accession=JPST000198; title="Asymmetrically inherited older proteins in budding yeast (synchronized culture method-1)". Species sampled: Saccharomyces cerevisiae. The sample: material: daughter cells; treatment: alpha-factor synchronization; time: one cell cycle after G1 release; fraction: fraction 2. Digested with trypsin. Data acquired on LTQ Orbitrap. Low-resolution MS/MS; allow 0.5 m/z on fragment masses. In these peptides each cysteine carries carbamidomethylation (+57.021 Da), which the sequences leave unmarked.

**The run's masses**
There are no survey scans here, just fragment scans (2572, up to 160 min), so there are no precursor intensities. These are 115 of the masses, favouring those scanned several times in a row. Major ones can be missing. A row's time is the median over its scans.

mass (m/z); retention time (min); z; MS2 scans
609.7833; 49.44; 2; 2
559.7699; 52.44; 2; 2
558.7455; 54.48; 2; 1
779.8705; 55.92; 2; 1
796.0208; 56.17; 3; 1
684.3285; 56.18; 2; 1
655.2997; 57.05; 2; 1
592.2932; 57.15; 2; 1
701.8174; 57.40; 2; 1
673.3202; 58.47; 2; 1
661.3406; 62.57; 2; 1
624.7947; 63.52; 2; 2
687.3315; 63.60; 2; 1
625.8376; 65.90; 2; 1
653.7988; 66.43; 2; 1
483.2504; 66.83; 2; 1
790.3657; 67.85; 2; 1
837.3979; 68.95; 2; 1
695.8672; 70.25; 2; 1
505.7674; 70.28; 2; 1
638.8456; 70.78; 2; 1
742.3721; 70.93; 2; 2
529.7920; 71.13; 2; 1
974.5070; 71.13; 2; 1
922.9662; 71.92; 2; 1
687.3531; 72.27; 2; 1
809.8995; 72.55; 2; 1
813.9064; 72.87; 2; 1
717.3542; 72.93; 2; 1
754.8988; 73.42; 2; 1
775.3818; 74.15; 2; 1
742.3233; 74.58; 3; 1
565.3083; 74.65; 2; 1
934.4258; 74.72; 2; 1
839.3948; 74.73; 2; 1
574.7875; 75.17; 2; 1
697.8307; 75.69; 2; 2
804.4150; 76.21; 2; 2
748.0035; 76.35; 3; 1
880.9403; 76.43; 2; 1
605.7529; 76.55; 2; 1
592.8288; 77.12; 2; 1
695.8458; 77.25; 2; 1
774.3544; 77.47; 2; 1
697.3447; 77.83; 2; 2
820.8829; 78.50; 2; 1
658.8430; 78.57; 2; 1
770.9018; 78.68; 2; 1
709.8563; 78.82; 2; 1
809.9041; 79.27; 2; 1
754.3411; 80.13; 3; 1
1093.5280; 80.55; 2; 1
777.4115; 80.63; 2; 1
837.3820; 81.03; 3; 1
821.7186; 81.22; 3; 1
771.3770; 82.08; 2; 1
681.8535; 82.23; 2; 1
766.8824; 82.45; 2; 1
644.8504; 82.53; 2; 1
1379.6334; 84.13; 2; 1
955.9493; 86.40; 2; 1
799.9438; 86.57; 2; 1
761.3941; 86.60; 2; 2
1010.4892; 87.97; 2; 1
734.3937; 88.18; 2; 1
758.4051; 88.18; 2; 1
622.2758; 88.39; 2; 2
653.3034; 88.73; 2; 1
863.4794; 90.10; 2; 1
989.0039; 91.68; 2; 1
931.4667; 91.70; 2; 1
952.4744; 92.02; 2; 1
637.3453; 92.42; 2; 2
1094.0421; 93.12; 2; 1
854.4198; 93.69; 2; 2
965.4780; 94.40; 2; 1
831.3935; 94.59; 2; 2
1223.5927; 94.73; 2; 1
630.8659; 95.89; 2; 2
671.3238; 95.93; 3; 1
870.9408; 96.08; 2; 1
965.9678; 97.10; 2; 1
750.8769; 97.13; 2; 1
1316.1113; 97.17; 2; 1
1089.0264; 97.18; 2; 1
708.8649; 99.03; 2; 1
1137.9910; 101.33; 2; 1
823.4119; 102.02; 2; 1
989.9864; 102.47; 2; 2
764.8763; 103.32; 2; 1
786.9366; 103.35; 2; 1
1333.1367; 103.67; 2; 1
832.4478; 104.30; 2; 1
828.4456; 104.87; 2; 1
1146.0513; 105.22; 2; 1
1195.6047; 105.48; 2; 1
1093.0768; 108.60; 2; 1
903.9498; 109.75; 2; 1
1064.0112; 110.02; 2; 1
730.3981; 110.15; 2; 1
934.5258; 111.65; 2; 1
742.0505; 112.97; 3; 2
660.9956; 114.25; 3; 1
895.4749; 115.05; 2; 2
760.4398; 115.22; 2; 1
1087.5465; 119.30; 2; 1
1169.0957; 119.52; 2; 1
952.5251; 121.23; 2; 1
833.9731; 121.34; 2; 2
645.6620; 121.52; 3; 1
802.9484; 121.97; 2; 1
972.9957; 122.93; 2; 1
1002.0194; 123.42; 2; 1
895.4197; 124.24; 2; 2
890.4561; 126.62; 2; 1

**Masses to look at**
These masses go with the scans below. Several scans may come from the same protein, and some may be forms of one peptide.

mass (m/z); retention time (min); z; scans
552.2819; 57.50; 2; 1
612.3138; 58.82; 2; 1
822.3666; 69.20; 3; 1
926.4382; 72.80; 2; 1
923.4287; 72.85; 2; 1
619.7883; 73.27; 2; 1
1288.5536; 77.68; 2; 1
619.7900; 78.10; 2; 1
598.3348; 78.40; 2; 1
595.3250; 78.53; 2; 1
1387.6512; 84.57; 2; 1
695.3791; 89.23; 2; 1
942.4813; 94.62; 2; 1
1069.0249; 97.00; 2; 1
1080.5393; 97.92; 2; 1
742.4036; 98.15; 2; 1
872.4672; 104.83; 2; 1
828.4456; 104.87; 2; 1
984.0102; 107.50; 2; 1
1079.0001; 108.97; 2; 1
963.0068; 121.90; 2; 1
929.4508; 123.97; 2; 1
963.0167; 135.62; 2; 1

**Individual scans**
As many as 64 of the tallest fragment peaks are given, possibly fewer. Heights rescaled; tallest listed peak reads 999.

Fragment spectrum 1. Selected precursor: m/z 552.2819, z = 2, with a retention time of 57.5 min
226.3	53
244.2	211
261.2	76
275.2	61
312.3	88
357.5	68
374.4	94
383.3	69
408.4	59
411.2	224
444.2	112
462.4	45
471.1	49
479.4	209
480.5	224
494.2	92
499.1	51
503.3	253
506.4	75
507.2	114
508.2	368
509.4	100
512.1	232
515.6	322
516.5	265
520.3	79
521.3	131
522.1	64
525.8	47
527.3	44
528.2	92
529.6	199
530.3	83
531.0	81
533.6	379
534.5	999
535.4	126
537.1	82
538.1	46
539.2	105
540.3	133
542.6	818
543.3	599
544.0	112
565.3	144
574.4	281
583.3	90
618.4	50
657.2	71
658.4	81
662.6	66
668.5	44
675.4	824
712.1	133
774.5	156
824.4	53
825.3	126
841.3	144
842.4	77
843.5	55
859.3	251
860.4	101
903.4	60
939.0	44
Proposed sequence: EAEVTAELNK
Confidence in the match: 99%
Source protein: Uncharacterized protein YFR016C (YFR016C, P43597)
Marked peaks:
675.4,y(6)
543.3,parent-H2O^2+
574.4,y(5)
503.3,y(4)
512.1,b(5)-H2O
411.2,b(4)-H2O
244.2,y(2)-NH3
774.5,y(7)
825.3,b(8)-H2O
374.4,y(3)
583.3,b(6)-H2O
312.3,b(3)-H2O
658.4,y(6)-NH3
261.2,y(2)
903.4,y(8)

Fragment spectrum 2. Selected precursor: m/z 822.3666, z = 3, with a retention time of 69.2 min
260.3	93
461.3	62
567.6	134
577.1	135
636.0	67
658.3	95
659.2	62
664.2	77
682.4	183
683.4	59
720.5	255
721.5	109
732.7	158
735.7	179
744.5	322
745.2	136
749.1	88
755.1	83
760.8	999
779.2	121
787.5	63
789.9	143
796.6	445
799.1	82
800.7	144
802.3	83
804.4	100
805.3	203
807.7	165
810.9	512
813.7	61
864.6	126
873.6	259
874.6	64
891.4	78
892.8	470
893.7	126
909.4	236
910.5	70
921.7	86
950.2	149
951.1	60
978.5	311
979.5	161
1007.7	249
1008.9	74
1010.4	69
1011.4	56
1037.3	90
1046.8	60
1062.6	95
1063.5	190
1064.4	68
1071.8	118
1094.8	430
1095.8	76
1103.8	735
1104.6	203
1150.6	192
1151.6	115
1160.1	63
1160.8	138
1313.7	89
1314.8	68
Proposed sequence: ADHQDDGGIKDYGDGSNPTFDIK
Confidence in the match: 99%
Source protein: Translation machinery-associated protein 46 (TMA46, Q12000)
Marked peaks:
760.8,y(21)^3+
1103.8,b(21)^2+
892.8,y(17)^2+
796.6,b(8)
1094.8,b(21)-H2O^2+
744.5,b(14)^2+
978.5,y(9)
873.6,b(17)^2+
720.5,y(6)
1007.7,y(19)^2+
909.4,b(9)
1150.6,y(11)
682.4,b(6)
979.5,y(9) isotope
950.2,y(18)^2+
577.1,b(11)^2+
779.2,y(14)^2+
1071.8,y(20)^2+
1151.6,y(11) isotope
721.5,y(6) isotope
658.3,b(12)^2+
1062.6,y(20)-H2O^2+
260.3,y(2)
1313.7,y(12)
921.7,y(8)
799.1,y(22)^3+
891.4,b(9)-H2O
664.2,b(6)-H2O
910.5,b(9) isotope
1314.8,y(12) isotope
1160.1,b(22)^2+
461.3,y(8)^2+
683.4,b(6) isotope

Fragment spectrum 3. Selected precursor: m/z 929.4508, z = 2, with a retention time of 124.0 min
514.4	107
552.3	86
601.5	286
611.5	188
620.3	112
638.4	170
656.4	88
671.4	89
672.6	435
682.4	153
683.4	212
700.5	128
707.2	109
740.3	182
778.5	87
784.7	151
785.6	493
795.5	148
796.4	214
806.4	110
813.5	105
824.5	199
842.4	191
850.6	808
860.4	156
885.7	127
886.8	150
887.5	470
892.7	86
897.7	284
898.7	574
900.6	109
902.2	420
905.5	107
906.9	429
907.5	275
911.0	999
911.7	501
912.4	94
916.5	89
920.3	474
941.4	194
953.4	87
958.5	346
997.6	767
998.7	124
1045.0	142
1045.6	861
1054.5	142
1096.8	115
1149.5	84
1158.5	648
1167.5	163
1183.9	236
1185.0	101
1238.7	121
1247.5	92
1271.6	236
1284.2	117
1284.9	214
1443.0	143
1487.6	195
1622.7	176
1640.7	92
Proposed sequence: QELSEILSAFEFMDAK
Confidence in the match: 99%
Source protein: D-2-hydroxyglutarate--pyruvate transhydrogenase DLD2 (DLD2, P46681)
Marked peaks:
1045.6,y(9)
1158.5,y(10)
920.3,parent-H2O^2+
887.5,y(7)
958.5,y(8)
1271.6,y(11)
796.4,b(7)-NH3
683.4,b(6)-NH3
1487.6,y(13)
941.4,y(8)-NH3
611.5,y(5)
740.3,y(6)
1622.7,b(14)-H2O
682.4,b(6)-H2O
795.5,b(7)-H2O
700.5,b(6)
900.6,b(8)
813.5,b(7)
1640.7,b(14)
1247.5,b(11)
953.4,b(9)-H2O

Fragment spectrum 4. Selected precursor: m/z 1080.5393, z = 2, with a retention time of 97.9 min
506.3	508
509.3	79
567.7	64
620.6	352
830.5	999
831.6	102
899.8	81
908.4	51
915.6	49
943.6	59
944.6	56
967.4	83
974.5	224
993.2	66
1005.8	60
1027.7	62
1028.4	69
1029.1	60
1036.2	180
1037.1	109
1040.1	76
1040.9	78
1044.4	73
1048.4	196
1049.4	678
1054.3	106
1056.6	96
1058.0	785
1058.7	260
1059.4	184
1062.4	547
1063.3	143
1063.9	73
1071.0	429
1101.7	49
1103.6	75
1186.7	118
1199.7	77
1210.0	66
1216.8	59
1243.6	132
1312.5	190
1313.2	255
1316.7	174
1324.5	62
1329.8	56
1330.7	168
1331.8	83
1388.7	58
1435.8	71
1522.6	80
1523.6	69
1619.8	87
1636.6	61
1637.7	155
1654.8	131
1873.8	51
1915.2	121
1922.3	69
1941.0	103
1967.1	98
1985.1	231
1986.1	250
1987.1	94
Proposed sequence: unknown

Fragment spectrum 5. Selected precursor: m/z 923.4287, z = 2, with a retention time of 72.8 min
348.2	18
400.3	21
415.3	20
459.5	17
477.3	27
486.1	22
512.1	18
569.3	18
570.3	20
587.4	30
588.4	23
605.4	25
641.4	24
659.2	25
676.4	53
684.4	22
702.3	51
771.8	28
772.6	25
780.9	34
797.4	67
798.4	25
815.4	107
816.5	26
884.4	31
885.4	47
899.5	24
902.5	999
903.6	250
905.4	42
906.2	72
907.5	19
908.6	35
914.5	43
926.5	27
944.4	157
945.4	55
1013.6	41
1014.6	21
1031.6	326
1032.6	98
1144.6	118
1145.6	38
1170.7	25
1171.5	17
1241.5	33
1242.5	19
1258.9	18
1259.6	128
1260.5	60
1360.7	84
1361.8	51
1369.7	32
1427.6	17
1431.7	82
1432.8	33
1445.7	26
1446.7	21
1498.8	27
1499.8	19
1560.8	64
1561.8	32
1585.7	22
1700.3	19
Proposed sequence: WVEATDLEPEAQESNK
Confidence in the match: 99%
Source protein: CTP synthase 1 (URA7, P28274)
Marked peaks:
902.5,y(8)
1031.6,y(9)
903.6,y(8) isotope
944.4,b(8)
1259.6,y(11)
1144.6,y(10)
815.4,b(7)
1032.6,y(9) isotope
1360.7,y(12)
1431.7,y(13)
797.4,b(7)-H2O
1560.8,y(14)
1260.5,y(11) isotope
945.4,b(8) isotope
676.4,y(6)
702.3,b(6)
1361.8,y(12) isotope
885.4,y(8)-NH3
914.5,parent-H2O^2+
1145.6,y(10) isotope
780.9,y(14)^2+
1432.8,y(13) isotope
1369.7,b(12)
1561.8,y(14) isotope
884.4,y(8)-H2O
587.4,b(5)
477.3,y(4)
926.5,b(8)-H2O
1498.8,b(13)
816.5,b(7) isotope
798.4,b(7)-H2O isotope
1170.7,b(10)
605.4,y(5)
1585.7,b(14)
684.4,b(6)-H2O
415.3,b(3)
1499.8,b(13) isotope
569.3,b(5)-H2O
348.2,y(3)
1171.5,b(10) isotope

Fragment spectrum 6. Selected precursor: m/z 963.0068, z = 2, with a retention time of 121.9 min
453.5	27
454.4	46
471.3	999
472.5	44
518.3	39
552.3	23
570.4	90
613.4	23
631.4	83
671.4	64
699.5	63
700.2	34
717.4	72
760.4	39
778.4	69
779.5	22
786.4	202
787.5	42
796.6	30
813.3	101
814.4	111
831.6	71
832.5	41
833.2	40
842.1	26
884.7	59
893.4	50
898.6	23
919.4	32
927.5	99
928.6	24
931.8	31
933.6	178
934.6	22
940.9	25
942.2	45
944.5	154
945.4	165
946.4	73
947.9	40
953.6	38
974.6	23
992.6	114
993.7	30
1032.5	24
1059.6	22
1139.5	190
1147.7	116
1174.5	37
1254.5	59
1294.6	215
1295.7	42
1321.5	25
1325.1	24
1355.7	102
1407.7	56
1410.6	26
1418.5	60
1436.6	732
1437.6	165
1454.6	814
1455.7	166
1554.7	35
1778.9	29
Proposed sequence: LEQFIFDVFDTVPLNK
Confidence in the match: 99%
Source protein: UDP-N-acetylglucosamine pyrophosphorylase (QRI1, P43123)
Marked peaks:
471.3,y(4)
1454.6,b(12)
1436.6,b(12)-H2O
1294.6,y(11)
786.4,y(7)
1139.5,b(9)
933.6,y(8)
1455.7,b(12) isotope
1437.6,b(12)-H2O isotope
1147.7,y(10)
992.6,b(8)
1355.7,b(11)
570.4,y(5)
631.4,b(5)
778.4,b(6)
671.4,y(6)
1407.7,y(12)
893.4,b(7)
472.5,y(4) isotope
1295.7,y(11) isotope
787.5,y(7) isotope
518.3,b(4)
760.4,b(6)-H2O
993.7,b(8) isotope
1778.9,b(15)
842.1,y(14)^2+
1032.5,y(9)
552.3,y(5)-H2O
974.6,b(8)-H2O
613.4,b(5)-H2O
779.5,b(6) isotope
934.6,y(8) isotope

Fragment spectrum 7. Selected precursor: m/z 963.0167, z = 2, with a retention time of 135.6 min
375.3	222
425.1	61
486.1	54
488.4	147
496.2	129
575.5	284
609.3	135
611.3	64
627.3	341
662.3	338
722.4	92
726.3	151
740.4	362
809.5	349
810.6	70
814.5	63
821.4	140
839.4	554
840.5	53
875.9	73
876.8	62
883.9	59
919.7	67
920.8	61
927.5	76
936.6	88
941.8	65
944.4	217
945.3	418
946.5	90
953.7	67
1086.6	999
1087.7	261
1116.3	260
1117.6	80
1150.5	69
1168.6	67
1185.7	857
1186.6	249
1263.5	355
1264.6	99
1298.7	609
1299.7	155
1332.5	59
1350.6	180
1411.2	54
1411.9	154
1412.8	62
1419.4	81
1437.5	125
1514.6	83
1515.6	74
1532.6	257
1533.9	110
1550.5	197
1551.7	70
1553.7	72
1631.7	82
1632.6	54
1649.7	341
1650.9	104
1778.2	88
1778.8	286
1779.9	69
Proposed sequence: EEIAALIVNYFSSIVEK
Confidence in the match: 99%
Source protein: Small glutamine-rich tetratricopeptide repeat-containing protein 2 (SGT2, Q12118)
Marked peaks:
1086.6,y(9)
1185.7,y(10)
1298.7,y(11)
839.4,b(8)
740.4,b(7)
1263.5,b(11)
809.5,y(7)
627.3,b(6)
1649.7,b(15)
662.3,y(6)
1778.8,b(16)
575.5,y(5)
1087.7,y(9) isotope
1116.3,b(10)
1532.6,b(14)-H2O
1186.6,y(10) isotope
375.3,y(3)
1350.6,b(12)
1299.7,y(11) isotope
1411.9,y(12)
488.4,y(4)
821.4,b(8)-H2O
609.3,b(6)-H2O
496.2,b(5)-H2O
1437.5,b(13)
1533.9,b(14)-NH3
1264.6,b(11) isotope
722.4,b(7)-H2O
936.6,b(9)-NH3
1631.7,b(15)-H2O
1553.7,y(14)
810.6,y(7) isotope
1779.9,b(16) isotope
1168.6,y(10)-NH3
1412.8,y(12) isotope
425.1,b(4)-H2O
1332.5,b(12)-H2O
486.1,a(5)
1632.6,b(15)-H2O isotope
840.5,b(8) isotope

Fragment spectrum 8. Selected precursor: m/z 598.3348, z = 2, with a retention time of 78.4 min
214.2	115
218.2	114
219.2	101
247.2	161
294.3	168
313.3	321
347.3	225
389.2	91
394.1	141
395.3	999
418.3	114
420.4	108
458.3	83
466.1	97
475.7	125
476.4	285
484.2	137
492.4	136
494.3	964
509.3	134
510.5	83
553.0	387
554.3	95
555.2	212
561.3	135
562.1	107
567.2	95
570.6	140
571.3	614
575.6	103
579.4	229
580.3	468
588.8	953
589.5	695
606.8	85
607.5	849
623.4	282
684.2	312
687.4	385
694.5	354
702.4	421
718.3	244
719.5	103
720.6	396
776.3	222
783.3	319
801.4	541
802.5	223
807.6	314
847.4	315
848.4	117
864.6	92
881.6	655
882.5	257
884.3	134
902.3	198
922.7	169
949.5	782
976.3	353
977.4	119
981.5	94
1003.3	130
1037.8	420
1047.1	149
Proposed sequence: SADDSIIVTLR[Label:13C(6)]
Confidence in the match: 99%
Source protein: Cysteine proteinase 1, mitochondrial (LAP3, Q01532)
Marked peaks:
395.3,y(3)
494.3,y(4)
607.5,y(5)
589.5,parent-H2O^2+
571.3,b(6)-H2O
801.4,b(8)
702.4,b(7)
1037.8,y(9)
720.6,y(6)
807.6,y(7)
476.4,y(4)-H2O or b(5)
802.5,b(8) isotope
922.7,y(8)
294.3,y(2)
884.3,b(9)-H2O
389.2,b(4)
458.3,b(5)-H2O

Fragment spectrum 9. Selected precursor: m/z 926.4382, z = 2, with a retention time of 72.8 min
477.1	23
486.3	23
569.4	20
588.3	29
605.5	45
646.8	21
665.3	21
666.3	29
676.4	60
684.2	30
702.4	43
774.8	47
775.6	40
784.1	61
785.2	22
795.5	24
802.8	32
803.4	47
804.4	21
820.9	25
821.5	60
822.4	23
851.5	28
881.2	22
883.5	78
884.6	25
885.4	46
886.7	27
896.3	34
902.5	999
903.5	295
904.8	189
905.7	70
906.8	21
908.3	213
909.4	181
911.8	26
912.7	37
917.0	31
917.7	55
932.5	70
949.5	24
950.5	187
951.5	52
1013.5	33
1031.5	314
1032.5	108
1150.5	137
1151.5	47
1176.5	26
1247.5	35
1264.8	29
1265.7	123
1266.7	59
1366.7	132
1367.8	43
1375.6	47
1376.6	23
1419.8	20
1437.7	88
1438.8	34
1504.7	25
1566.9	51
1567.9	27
Against scan 5, this peptide measures about 6.02 Da heavier. Shared peaks include that scan's b(6). Shifted by that mass: that scan's y(8) to 908.3, y(10) to 1150.5, y(11) to 1265.7, y(12) to 1366.7, y(13) to 1437.7.
Proposed sequence: WVEATDLEPEAQESNK[Label:13C(6)]
Confidence in the match: 70%
Source protein: CTP synthase 1 (URA7, P28274), if the peptide is right
Marked peaks:
908.3,y(8)
1150.5,y(10)
1366.7,y(12)
1265.7,y(11)
1437.7,y(13)
1266.7,y(11) isotope
1566.9,y(14)
1151.5,y(10) isotope
1367.8,y(12) isotope
702.4,b(6)
1438.8,y(13) isotope
1567.9,y(14) isotope
486.3,b(4)
665.3,y(6)-NH3
569.4,b(5)-H2O
1419.8,y(13)-H2O

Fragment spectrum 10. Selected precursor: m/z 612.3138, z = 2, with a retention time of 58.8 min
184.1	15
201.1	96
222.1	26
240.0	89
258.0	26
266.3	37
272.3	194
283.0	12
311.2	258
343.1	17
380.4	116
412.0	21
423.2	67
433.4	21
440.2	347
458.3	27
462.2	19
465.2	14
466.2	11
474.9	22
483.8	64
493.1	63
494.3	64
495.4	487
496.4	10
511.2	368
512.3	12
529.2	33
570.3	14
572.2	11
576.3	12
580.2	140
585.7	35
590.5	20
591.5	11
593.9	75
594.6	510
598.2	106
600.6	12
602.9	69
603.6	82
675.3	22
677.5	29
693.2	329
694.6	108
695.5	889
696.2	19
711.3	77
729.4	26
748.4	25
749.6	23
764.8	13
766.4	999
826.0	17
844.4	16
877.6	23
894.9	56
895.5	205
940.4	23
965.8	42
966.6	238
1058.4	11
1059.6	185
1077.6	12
Proposed sequence: EQAEASIDNLK[Label:13C(6)]
Confidence in the match: 99%
Source protein: Protein ZEO1 (ZEO1, Q08245)
Marked peaks:
766.4,y(7)
695.5,y(6)
495.4,y(4)
440.2,b(4)-H2O
311.2,b(3)-H2O
966.6,y(9)
895.5,y(8)
380.4,y(3)
598.2,b(6)-H2O
240.0,b(2)-H2O
603.6,parent-H2O^2+
483.8,y(9)^2+
266.3,y(2)
529.2,b(5)
677.5,y(6)-H2O
458.3,b(4)
729.4,b(7)
748.4,y(7)-H2O
877.6,y(8)-H2O
940.4,b(9)-H2O
844.4,b(8)
496.4,y(4) isotope

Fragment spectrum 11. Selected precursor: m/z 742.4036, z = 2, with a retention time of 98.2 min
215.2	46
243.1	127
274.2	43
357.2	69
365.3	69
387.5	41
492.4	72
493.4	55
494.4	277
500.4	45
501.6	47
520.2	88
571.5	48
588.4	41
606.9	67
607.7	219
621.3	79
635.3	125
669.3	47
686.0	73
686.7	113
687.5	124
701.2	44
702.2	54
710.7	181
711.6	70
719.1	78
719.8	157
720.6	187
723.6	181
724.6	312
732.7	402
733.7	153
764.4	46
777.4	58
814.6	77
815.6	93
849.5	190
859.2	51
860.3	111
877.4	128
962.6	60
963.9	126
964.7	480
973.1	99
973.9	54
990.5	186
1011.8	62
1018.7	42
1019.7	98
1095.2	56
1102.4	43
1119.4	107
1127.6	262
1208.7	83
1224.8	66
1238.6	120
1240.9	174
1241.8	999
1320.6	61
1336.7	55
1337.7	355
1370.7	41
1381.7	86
Proposed sequence: IENYDEIIELVK[Label:13C(6)]
Confidence in the match: 99%
Source protein: tRNA ligase (TRL1, P09880)
Marked peaks:
1241.8,y(10)
964.7,y(8)
494.4,y(4)
1127.6,y(9)
607.7,y(5)
849.5,y(7)
720.6,y(6)
990.5,b(8)
877.4,b(7)
243.1,b(2)
635.3,b(5)
860.3,b(7)-NH3
1119.4,b(9)
520.2,b(4)
621.3,y(10)^2+
686.0,y(11)^2+
492.4,a(4)
357.2,b(3)
365.3,y(3)
1224.8,y(10)-NH3
962.6,a(8)
764.4,b(6)
215.2,a(2)
1102.4,b(9)-NH3
1370.7,y(11)

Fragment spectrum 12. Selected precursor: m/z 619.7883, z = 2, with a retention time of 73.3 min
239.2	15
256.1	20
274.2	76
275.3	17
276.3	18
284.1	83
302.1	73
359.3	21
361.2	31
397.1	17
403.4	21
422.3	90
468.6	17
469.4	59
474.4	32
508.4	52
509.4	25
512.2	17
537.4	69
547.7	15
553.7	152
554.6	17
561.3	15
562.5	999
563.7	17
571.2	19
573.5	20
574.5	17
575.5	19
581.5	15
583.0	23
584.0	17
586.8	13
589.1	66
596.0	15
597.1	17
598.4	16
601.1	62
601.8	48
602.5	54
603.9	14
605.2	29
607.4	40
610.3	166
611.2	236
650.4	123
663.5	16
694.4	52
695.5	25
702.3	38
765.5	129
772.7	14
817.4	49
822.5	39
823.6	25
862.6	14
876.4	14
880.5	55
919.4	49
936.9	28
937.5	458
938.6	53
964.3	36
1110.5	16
Proposed sequence: DWGDDIDFKK
Confidence in the match: 99%
Source protein: Protein phosphatase PP2A regulatory subunit B (CDC55, Q00362)
Marked peaks:
562.5,y(9)^2+
937.5,y(8)
611.2,parent-H2O^2+
553.7,y(9)-H2O^2+ or y(9)-NH3^2+
765.5,y(6)
650.4,y(5)
422.3,y(3)
284.1,b(2)-H2O
274.2,a(2)
302.1,b(2)
537.4,y(4)
589.1,b(5)
469.4,y(8)^2+
880.5,y(7)
938.6,y(8) isotope
817.4,b(7)
919.4,y(8)-H2O
702.3,b(6)
964.3,b(8)
474.4,b(4)
359.3,b(3)

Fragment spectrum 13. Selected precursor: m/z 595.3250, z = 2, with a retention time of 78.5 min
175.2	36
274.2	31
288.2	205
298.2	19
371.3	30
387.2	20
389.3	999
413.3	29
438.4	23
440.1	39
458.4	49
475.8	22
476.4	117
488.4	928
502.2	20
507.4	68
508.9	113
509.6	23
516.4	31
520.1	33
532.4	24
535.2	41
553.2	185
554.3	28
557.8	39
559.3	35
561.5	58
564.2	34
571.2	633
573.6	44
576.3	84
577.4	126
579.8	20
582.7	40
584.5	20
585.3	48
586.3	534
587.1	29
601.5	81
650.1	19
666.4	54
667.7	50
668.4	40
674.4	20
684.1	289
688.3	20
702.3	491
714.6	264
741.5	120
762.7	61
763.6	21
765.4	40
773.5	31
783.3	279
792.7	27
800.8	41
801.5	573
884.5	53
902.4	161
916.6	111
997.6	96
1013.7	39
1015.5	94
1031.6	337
Against scan 8, this peptide measures about 6.02 Da lighter. The peaks in common include scan 8's b(7). Moved by the same mass: that scan's y(2) to 288.2, y(3) to 389.3, y(4) to 488.4, y(5) to 601.5, y(6) to 714.6.
Proposed sequence: SADDSIIVTLR
Confidence in the match: 99%
Source protein: Cysteine proteinase 1, mitochondrial (LAP3, Q01532)
Marked peaks:
389.3,y(3)
488.4,y(4)
571.2,b(6)-H2O
801.5,y(7)
586.3,parent-H2O^2+
702.3,b(7)
1031.6,y(9)
783.3,b(8)-H2O
714.6,y(6)
288.2,y(2)
902.4,b(9)
476.4,b(5)
916.6,y(8)
997.6,b(10)-H2O
1015.5,b(10)
601.5,y(5)
884.5,b(9)-H2O
1013.7,y(9)-H2O
175.2,y(1)
516.4,y(9)^2+
274.2,b(3)
584.5,y(5)-NH3
674.4,a(7)

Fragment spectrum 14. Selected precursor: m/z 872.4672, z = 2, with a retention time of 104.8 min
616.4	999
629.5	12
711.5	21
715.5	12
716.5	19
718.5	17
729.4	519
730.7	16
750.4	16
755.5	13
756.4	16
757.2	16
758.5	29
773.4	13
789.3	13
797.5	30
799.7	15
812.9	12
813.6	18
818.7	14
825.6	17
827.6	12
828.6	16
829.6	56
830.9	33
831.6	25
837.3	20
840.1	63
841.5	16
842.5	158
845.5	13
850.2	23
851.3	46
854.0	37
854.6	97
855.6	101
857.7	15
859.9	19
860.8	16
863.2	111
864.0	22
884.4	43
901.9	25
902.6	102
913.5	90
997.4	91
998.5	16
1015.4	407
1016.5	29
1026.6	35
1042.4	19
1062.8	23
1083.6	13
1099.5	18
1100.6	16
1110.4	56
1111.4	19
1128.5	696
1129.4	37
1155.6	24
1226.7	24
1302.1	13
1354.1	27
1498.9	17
Proposed sequence: EQLFAELAILPENTR
Confidence in the match: 99%
Source protein: Probable dipeptidyl peptidase 3 (YOL057W, Q08225)
Marked peaks:
616.4,y(5)
1128.5,b(10)
729.4,y(6)
1015.4,b(9)
842.5,y(7)
863.2,parent-H2O^2+
902.6,b(8)
997.4,b(9)-H2O
913.5,y(8)
884.4,b(8)-H2O
1129.4,b(10) isotope
1026.6,y(9)
1016.5,b(9) isotope
831.6,b(7)
1226.7,y(11)
1155.6,y(10)
711.5,y(6)-H2O

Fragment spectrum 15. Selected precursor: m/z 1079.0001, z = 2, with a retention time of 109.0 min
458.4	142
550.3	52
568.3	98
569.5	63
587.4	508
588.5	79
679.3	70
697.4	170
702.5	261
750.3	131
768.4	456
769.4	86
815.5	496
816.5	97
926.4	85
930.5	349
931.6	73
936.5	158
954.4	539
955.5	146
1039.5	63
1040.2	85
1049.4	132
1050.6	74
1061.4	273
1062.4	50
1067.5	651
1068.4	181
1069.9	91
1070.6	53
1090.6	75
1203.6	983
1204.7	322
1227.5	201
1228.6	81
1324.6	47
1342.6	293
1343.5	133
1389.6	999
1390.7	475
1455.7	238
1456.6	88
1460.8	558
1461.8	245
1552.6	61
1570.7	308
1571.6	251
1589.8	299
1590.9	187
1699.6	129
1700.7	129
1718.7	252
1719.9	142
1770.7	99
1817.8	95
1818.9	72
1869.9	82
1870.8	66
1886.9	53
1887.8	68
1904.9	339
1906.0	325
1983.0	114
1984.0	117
Proposed sequence: HDSVEEAWLCDIDEAVIR
Confidence in the match: 99%
Source protein: Spermidine synthase SPE3 (SPE3, Q12074)
Marked peaks:
1389.6,y(11)
1203.6,y(10)
1067.5,b(9)
1460.8,y(12)
954.4,b(8)
587.4,y(5)
815.5,y(7)
1390.7,y(11) isotope
768.4,b(7)
930.5,y(8)
1904.9,y(16)
1906.0,y(16) isotope
1204.7,y(10) isotope
1570.7,b(13)
1589.8,y(13)
1342.6,b(11)
702.5,y(6)
1718.7,y(14)
1571.6,b(13) isotope
1461.8,y(12) isotope
1455.7,b(12)
1227.5,b(10)
1590.9,y(13) isotope
1068.4,b(9) isotope
697.4,b(6)
936.5,b(8)-H2O
955.5,b(8) isotope
458.4,y(4)
1719.9,y(14) isotope
1343.5,b(11) isotope
750.3,b(7)-H2O
1699.6,b(14)
1700.7,b(14) isotope
1984.0,b(17) isotope
1983.0,b(17)
1770.7,b(15)
568.3,b(5)
816.5,y(7) isotope
1817.8,y(15)
1069.9,parent-H2O^2+
1456.6,b(12) isotope
769.4,b(7) isotope
926.4,a(8)
1869.9,b(16)
1228.6,b(10) isotope
588.5,y(5) isotope
1090.6,y(9)
931.6,y(8) isotope
1818.9,y(15) isotope
679.3,b(6)-H2O
1887.8,y(16)-NH3
1870.8,b(16) isotope
1039.5,a(9)
1552.6,b(13)-H2O
1886.9,y(16)-H2O
550.3,b(5)-H2O
1324.6,b(11)-H2O

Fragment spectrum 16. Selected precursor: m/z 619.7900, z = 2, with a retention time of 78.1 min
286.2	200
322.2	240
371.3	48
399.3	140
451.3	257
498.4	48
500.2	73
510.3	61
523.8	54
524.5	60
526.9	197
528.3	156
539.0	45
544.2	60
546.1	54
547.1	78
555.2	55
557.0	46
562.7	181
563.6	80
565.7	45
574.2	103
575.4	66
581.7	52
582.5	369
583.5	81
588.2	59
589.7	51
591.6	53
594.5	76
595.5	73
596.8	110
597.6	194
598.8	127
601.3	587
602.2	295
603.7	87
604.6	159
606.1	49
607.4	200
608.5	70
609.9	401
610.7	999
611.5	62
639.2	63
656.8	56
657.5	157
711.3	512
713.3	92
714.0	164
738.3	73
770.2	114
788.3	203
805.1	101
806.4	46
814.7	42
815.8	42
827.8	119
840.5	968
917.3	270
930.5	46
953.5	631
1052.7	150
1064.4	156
Proposed sequence: GEVIEEMEFR
Confidence in the match: 99%
Source protein: Histone-lysine N-methyltransferase, H3 lysine-36 specific (SET2, P46995)
Marked peaks:
610.7,parent-H2O^2+
840.5,y(6)
953.5,y(7)
711.3,y(5)
582.5,y(4)
917.3,b(8)
451.3,y(3)
322.2,y(2)
788.3,b(7)
286.2,b(3)
526.9,y(8)^2+
657.5,b(6)
528.3,b(5)
1064.4,b(9)
1052.7,y(8)
399.3,b(4)
583.5,y(4) isotope
510.3,b(5)-H2O
371.3,a(4)

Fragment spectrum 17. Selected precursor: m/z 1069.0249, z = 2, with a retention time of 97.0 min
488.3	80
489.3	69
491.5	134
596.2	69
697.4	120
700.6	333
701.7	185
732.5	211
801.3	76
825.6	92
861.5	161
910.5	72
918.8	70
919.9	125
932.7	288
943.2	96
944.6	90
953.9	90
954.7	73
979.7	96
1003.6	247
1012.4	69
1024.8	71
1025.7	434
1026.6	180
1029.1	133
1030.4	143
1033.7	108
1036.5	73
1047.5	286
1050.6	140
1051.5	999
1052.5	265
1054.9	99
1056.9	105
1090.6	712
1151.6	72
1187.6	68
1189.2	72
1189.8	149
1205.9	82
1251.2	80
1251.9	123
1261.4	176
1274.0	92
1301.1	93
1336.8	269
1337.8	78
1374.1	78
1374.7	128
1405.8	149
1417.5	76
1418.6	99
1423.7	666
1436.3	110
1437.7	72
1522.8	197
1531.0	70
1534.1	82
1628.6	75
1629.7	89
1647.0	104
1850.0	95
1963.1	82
Proposed sequence: AANEGTAVSFVSAAEDESLIR
Confidence in the match: 99%
Source protein: Pre-mRNA-splicing ATP-dependent RNA helicase PRP28 (PRP28, P23394)
Marked peaks:
1090.6,y(10)
1423.7,y(13)
932.7,y(8)
1047.5,b(11)
1336.8,y(12)
1003.6,y(9)
732.5,y(6)
1522.8,y(14)
861.5,y(7)
1189.8,y(11)
1405.8,b(15)
1030.4,b(11)-NH3
697.4,b(8)-NH3
1033.7,y(20)^2+
1850.0,b(19)
1963.1,b(20)
1205.9,b(13)
488.3,y(4)
1337.8,y(12) isotope
801.3,b(9)
1024.8,y(20)-H2O^2+
1187.6,b(13)-H2O

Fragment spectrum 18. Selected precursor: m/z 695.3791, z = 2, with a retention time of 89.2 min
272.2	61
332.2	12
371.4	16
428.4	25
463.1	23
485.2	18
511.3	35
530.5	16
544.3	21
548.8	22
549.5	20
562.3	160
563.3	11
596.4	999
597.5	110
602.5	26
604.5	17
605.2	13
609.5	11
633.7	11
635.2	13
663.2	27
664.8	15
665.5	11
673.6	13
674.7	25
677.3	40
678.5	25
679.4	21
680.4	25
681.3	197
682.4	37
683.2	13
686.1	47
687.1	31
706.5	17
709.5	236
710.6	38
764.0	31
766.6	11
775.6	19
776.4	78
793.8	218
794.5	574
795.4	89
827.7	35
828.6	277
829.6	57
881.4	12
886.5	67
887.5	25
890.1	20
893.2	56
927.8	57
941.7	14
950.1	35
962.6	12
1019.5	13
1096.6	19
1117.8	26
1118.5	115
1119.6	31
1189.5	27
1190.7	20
Proposed sequence: not identified

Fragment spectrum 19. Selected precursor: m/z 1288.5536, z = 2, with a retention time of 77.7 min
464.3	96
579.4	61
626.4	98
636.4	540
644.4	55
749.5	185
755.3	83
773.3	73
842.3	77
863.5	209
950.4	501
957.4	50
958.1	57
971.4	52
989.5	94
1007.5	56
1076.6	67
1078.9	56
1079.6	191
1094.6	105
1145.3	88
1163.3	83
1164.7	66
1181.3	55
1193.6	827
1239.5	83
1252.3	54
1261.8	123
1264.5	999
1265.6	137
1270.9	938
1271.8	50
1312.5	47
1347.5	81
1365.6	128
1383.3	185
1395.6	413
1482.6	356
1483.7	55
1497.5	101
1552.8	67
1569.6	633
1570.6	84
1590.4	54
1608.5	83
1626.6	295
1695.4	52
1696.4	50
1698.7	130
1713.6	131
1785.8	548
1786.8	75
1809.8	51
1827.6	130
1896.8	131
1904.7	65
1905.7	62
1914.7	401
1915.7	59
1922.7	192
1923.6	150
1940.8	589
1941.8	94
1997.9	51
Proposed sequence: SCLSTIESESSMANESNIGDESTK
Confidence in the match: 99%
Source protein: Minichromosome maintenance protein 5 (MCM5, P29496)
Marked peaks:
1264.5,y(12)
1193.6,y(11)
1569.6,y(15)
1940.8,b(18)
1785.8,y(17)
636.4,y(6)
950.4,y(9)
1395.6,y(13)
1914.7,y(18)
1482.6,y(14)
1626.6,b(15)
863.5,y(8)
1922.7,b(18)-H2O
1079.6,y(10)
749.5,y(7)
1383.3,b(13)
1923.6,b(18)-H2O isotope
1265.6,y(12) isotope
1713.6,b(16)
1896.8,y(18)-H2O
1698.7,y(16)
1827.6,b(17)
1365.6,b(13)-H2O
1094.6,b(10)
1497.5,b(14)
464.3,y(4)
1941.8,b(18) isotope
989.5,b(9)-H2O
1570.6,y(15) isotope
1163.3,b(11)-H2O
1608.5,b(15)-H2O
1786.8,y(17) isotope
773.3,b(7)-H2O
1076.6,b(10)-H2O
1552.8,y(15)-NH3
579.4,y(5)
1915.7,y(18) isotope
958.1,y(18)^2+
1007.5,b(9)
1483.7,y(14) isotope
644.4,b(6)-H2O
1181.3,b(11)
1997.9,b(19)
1809.8,b(17)-H2O
1312.5,b(12)

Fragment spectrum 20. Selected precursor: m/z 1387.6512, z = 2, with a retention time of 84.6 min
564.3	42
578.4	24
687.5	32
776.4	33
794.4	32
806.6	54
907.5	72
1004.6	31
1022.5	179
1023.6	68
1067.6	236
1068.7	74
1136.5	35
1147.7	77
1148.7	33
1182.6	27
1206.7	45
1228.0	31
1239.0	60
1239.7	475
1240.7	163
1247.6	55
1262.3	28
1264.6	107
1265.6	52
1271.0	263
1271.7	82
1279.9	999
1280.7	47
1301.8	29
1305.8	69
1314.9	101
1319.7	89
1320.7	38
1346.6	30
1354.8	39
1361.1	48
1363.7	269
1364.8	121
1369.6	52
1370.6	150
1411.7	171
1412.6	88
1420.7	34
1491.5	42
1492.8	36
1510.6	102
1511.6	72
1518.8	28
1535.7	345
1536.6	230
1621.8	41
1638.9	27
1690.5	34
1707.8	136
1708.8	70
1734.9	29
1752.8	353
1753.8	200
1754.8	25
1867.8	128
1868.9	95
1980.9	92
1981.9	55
Proposed sequence: SEPHITELDNQVGDGDCGYTLVAGVK
Confidence in the match: 99%
Source protein: Dihydroxyacetone kinase 1 (DAK1, P54838)
Marked peaks:
1279.9,y(24)^2+
1239.7,y(12)
1752.8,y(17)
1535.7,b(14)
1363.7,b(12)
1067.6,y(10)
1536.6,b(14) isotope
1753.8,y(17) isotope
1022.5,b(9)
1411.7,y(14)
1240.7,y(12) isotope
1707.8,b(16)
1867.8,b(17) or y(18)
1364.8,b(12) isotope
1264.6,b(11)
1510.6,y(15)
1314.9,b(25)^2+
1980.9,y(19)
1412.6,y(14) isotope
1068.7,y(10) isotope
1511.6,y(15) isotope
1708.8,b(16) isotope
1023.6,b(9) isotope
1981.9,y(19) isotope
1247.6,b(11)-NH3
1265.6,b(11) isotope
564.3,b(5)
1621.8,y(16)-NH3
1354.8,y(13)
1492.8,y(15)-H2O
1136.5,b(10)
1420.7,b(13)
776.4,b(7)-H2O
687.5,y(7)
794.4,b(7)
1004.6,b(9)-H2O
1346.6,b(12)-NH3
1734.9,y(17)-H2O
1518.8,b(14)-NH3
1638.9,y(16)
1182.6,y(11)

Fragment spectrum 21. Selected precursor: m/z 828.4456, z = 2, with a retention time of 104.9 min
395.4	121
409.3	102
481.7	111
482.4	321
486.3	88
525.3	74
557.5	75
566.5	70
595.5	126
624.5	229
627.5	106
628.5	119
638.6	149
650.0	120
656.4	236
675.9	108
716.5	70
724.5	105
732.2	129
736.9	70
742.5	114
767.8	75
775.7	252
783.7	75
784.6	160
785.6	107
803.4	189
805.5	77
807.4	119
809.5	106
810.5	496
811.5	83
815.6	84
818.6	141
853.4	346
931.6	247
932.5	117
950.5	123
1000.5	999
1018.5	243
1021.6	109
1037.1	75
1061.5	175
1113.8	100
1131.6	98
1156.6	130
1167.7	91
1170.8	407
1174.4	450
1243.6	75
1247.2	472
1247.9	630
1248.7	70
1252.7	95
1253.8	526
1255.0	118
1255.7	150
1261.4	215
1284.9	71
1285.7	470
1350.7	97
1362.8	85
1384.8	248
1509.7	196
Proposed sequence: TAVVDGIFEEISLEK[Label:13C(6)]
Confidence in the match: 99%
Source protein: Peroxiredoxin TSA2 (TSA2, Q04120)
Marked peaks:
1000.5,y(8)
1285.7,y(11)
1174.4,b(11)
1170.8,y(10)
853.4,y(7)
482.4,y(4)
1384.8,y(12)
656.4,b(7)
1261.4,b(12)
803.4,b(8)
1061.5,b(10)
1156.6,b(11)-H2O
595.5,y(5)
395.4,y(3)
742.5,y(13)^2+
724.5,y(6)
1113.8,y(9)
486.3,b(5)
557.5,y(9)^2+
1243.6,b(12)-H2O
525.3,b(6)-H2O

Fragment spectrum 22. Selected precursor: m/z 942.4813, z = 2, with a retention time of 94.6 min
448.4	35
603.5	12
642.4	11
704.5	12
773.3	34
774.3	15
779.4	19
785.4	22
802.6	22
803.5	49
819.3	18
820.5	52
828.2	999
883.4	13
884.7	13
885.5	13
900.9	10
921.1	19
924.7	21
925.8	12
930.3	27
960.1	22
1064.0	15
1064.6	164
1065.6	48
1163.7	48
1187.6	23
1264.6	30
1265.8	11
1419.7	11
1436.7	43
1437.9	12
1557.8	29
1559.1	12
Proposed sequence: DNPPPVTVPYQDIPGFK
Confidence in the match: 90%
Source protein: Purine nucleoside phosphorylase (PNP1, Q05788)
Marked peaks:
828.2,y(15)^2+
1064.6,y(9)
820.5,b(8)
803.5,b(8)-NH3
1065.6,y(9) isotope
1163.7,y(10)
1436.7,b(13)
448.4,y(4)
1264.6,y(11)
1557.8,y(14)
802.6,b(8)-H2O
1437.9,b(13) isotope
1265.8,y(11) isotope
1419.7,b(13)-NH3

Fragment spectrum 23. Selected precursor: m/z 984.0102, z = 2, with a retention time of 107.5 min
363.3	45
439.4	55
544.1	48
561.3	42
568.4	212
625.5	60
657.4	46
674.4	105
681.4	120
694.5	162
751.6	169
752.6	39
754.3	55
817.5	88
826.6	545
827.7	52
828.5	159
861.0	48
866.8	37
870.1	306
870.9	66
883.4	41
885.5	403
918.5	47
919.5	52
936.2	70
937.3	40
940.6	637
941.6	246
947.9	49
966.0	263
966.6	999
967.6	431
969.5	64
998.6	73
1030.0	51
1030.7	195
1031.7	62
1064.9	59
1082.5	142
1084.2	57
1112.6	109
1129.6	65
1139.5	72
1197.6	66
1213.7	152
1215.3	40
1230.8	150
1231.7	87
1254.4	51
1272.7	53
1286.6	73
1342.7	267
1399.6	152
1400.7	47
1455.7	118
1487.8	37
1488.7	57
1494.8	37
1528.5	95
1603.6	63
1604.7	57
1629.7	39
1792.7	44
Proposed sequence: DISPVIETNIGFIETYR
Confidence in the match: 99%
Source protein: Probable dipeptidyl peptidase 3 (YOL057W, Q08225)
Marked peaks:
826.6,y(14)^2+
885.5,y(7)
870.1,y(15)^2+
1342.7,y(11)
568.4,y(4)
828.5,y(6)
1399.6,b(13)
1213.7,y(10)
1082.5,b(10)
681.4,y(5)
1455.7,y(12)
1112.6,y(9)
817.5,y(14)-H2O^2+
998.6,y(8)
1286.6,b(12)
1139.5,b(11)
969.5,b(9)
625.5,b(6)
754.3,b(7)
439.4,y(3)
1400.7,b(13) isotope

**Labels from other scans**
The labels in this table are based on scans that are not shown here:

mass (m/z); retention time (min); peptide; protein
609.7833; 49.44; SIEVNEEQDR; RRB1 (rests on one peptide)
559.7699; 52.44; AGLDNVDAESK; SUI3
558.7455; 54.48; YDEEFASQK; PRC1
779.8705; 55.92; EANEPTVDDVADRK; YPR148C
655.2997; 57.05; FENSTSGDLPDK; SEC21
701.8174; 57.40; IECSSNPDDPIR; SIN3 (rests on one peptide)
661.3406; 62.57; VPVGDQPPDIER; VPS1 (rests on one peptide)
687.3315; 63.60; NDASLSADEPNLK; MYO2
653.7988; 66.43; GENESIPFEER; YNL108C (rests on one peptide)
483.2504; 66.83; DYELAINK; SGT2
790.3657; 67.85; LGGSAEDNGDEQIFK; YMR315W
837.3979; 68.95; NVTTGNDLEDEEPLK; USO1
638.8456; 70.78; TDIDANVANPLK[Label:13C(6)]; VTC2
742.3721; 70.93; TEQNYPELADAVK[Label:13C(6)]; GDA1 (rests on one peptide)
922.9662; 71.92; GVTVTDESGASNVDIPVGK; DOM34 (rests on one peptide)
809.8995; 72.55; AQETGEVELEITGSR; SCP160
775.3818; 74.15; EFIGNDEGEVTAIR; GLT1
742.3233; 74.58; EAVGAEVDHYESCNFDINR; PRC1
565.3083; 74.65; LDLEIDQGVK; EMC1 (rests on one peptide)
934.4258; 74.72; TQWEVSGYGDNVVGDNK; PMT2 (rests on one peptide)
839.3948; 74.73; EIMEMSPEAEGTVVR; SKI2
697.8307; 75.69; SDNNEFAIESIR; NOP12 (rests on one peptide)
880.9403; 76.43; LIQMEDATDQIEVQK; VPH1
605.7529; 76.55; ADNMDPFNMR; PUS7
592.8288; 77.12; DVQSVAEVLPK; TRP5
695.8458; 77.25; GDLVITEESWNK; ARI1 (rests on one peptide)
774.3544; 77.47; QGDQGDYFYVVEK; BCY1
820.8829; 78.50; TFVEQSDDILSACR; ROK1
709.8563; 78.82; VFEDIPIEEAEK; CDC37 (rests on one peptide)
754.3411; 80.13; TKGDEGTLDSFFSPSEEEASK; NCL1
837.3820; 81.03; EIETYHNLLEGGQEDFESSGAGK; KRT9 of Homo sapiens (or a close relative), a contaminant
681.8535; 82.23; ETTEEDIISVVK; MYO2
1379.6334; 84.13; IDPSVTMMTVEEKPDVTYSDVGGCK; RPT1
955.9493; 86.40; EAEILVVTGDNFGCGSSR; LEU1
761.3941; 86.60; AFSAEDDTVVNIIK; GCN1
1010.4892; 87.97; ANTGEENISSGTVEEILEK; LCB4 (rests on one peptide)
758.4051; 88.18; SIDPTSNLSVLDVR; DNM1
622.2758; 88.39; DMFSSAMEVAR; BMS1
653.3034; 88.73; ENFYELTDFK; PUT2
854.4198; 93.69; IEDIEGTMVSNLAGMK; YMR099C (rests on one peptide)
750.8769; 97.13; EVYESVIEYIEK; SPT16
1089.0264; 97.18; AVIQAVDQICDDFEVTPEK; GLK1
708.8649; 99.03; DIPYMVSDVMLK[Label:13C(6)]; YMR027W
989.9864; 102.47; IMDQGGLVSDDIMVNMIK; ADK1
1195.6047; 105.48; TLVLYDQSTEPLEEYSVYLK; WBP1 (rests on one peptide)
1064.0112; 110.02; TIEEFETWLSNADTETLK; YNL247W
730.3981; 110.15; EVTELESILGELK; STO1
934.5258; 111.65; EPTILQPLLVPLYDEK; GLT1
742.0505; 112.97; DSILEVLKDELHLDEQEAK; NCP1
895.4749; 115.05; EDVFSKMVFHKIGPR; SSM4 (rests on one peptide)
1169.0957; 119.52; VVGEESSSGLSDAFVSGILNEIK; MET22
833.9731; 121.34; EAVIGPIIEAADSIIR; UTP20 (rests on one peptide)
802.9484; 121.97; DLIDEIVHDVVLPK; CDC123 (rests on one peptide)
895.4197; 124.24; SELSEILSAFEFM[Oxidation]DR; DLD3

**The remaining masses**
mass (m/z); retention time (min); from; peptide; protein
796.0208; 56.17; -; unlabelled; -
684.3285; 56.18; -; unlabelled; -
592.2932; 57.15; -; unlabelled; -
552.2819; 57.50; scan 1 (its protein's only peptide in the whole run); EAEVTAELNK; YFR016C (rests on one peptide)
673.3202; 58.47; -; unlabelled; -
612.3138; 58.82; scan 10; EQAEASIDNLK[Label:13C(6)]; ZEO1
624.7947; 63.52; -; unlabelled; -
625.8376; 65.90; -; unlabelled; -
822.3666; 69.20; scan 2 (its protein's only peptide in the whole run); ADHQDDGGIKDYGDGSNPTFDIK; TMA46 (rests on one peptide)
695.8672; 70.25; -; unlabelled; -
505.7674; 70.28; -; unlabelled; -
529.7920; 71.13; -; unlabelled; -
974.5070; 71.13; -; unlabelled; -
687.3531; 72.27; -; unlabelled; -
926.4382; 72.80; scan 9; WVEATDLEPEAQESNK[Label:13C(6)] (uncertain); URA7, if the peptide is right
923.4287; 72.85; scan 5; WVEATDLEPEAQESNK; URA7
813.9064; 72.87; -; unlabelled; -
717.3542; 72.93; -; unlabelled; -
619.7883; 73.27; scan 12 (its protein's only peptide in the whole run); DWGDDIDFKK; CDC55 (rests on one peptide)
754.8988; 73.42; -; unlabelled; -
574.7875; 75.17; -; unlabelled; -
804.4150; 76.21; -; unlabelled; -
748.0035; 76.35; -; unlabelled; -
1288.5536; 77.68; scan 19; SCLSTIESESSMANESNIGDESTK; MCM5
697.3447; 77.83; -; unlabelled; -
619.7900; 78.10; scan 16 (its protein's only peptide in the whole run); GEVIEEMEFR; SET2 (rests on one peptide)
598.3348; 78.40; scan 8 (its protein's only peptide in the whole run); SADDSIIVTLR[Label:13C(6)]; LAP3 (rests on one peptide)
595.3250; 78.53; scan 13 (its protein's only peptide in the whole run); SADDSIIVTLR; LAP3 (rests on one peptide)
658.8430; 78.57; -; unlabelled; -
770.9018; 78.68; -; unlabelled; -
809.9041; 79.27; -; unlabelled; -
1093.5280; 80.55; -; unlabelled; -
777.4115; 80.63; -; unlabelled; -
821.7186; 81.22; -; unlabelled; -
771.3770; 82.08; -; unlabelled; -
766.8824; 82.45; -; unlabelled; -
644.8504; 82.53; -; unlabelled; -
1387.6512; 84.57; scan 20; SEPHITELDNQVGDGDCGYTLVAGVK; DAK1
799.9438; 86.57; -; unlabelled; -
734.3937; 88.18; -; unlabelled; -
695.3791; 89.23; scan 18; unlabelled; -
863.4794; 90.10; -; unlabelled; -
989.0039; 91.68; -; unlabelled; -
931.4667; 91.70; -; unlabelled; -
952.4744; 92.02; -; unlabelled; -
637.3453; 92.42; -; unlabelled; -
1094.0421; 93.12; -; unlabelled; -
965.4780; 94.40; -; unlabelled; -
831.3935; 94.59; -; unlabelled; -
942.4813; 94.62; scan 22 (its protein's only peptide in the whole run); DNPPPVTVPYQDIPGFK; PNP1 (rests on one peptide)
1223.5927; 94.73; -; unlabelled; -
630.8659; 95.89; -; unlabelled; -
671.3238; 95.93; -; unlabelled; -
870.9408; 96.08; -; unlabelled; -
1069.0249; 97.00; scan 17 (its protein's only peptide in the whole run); AANEGTAVSFVSAAEDESLIR; PRP28 (rests on one peptide)
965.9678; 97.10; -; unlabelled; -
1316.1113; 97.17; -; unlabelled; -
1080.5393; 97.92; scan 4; unlabelled; -
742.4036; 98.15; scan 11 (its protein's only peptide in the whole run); IENYDEIIELVK[Label:13C(6)]; TRL1 (rests on one peptide)
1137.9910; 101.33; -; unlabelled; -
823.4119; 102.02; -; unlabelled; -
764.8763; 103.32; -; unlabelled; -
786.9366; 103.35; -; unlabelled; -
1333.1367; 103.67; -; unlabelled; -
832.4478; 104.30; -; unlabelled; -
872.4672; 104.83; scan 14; EQLFAELAILPENTR; YOL057W
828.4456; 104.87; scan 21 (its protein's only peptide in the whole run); TAVVDGIFEEISLEK[Label:13C(6)]; TSA2 (rests on one peptide)
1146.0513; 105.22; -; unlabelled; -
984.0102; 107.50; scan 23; DISPVIETNIGFIETYR; YOL057W
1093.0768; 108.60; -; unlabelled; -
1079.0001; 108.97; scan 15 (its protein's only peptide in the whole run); HDSVEEAWLCDIDEAVIR; SPE3 (rests on one peptide)
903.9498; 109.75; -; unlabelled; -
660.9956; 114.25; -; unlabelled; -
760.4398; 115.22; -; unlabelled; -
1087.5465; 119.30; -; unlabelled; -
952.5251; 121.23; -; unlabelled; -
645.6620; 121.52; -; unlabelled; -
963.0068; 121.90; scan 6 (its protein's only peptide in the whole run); LEQFIFDVFDTVPLNK; QRI1 (rests on one peptide)
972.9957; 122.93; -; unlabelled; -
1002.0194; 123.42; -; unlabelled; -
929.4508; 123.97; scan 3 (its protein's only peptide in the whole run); QELSEILSAFEFMDAK; DLD2 (rests on one peptide)
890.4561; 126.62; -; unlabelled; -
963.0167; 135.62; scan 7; EEIAALIVNYFSSIVEK; SGT2

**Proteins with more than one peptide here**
- Scans 14 and 23: 2 peptides of Probable dipeptidyl peptidase 3 (YOL057W, Q08225). These scans cover residues 199-213 and 312-328 of its 711 residues.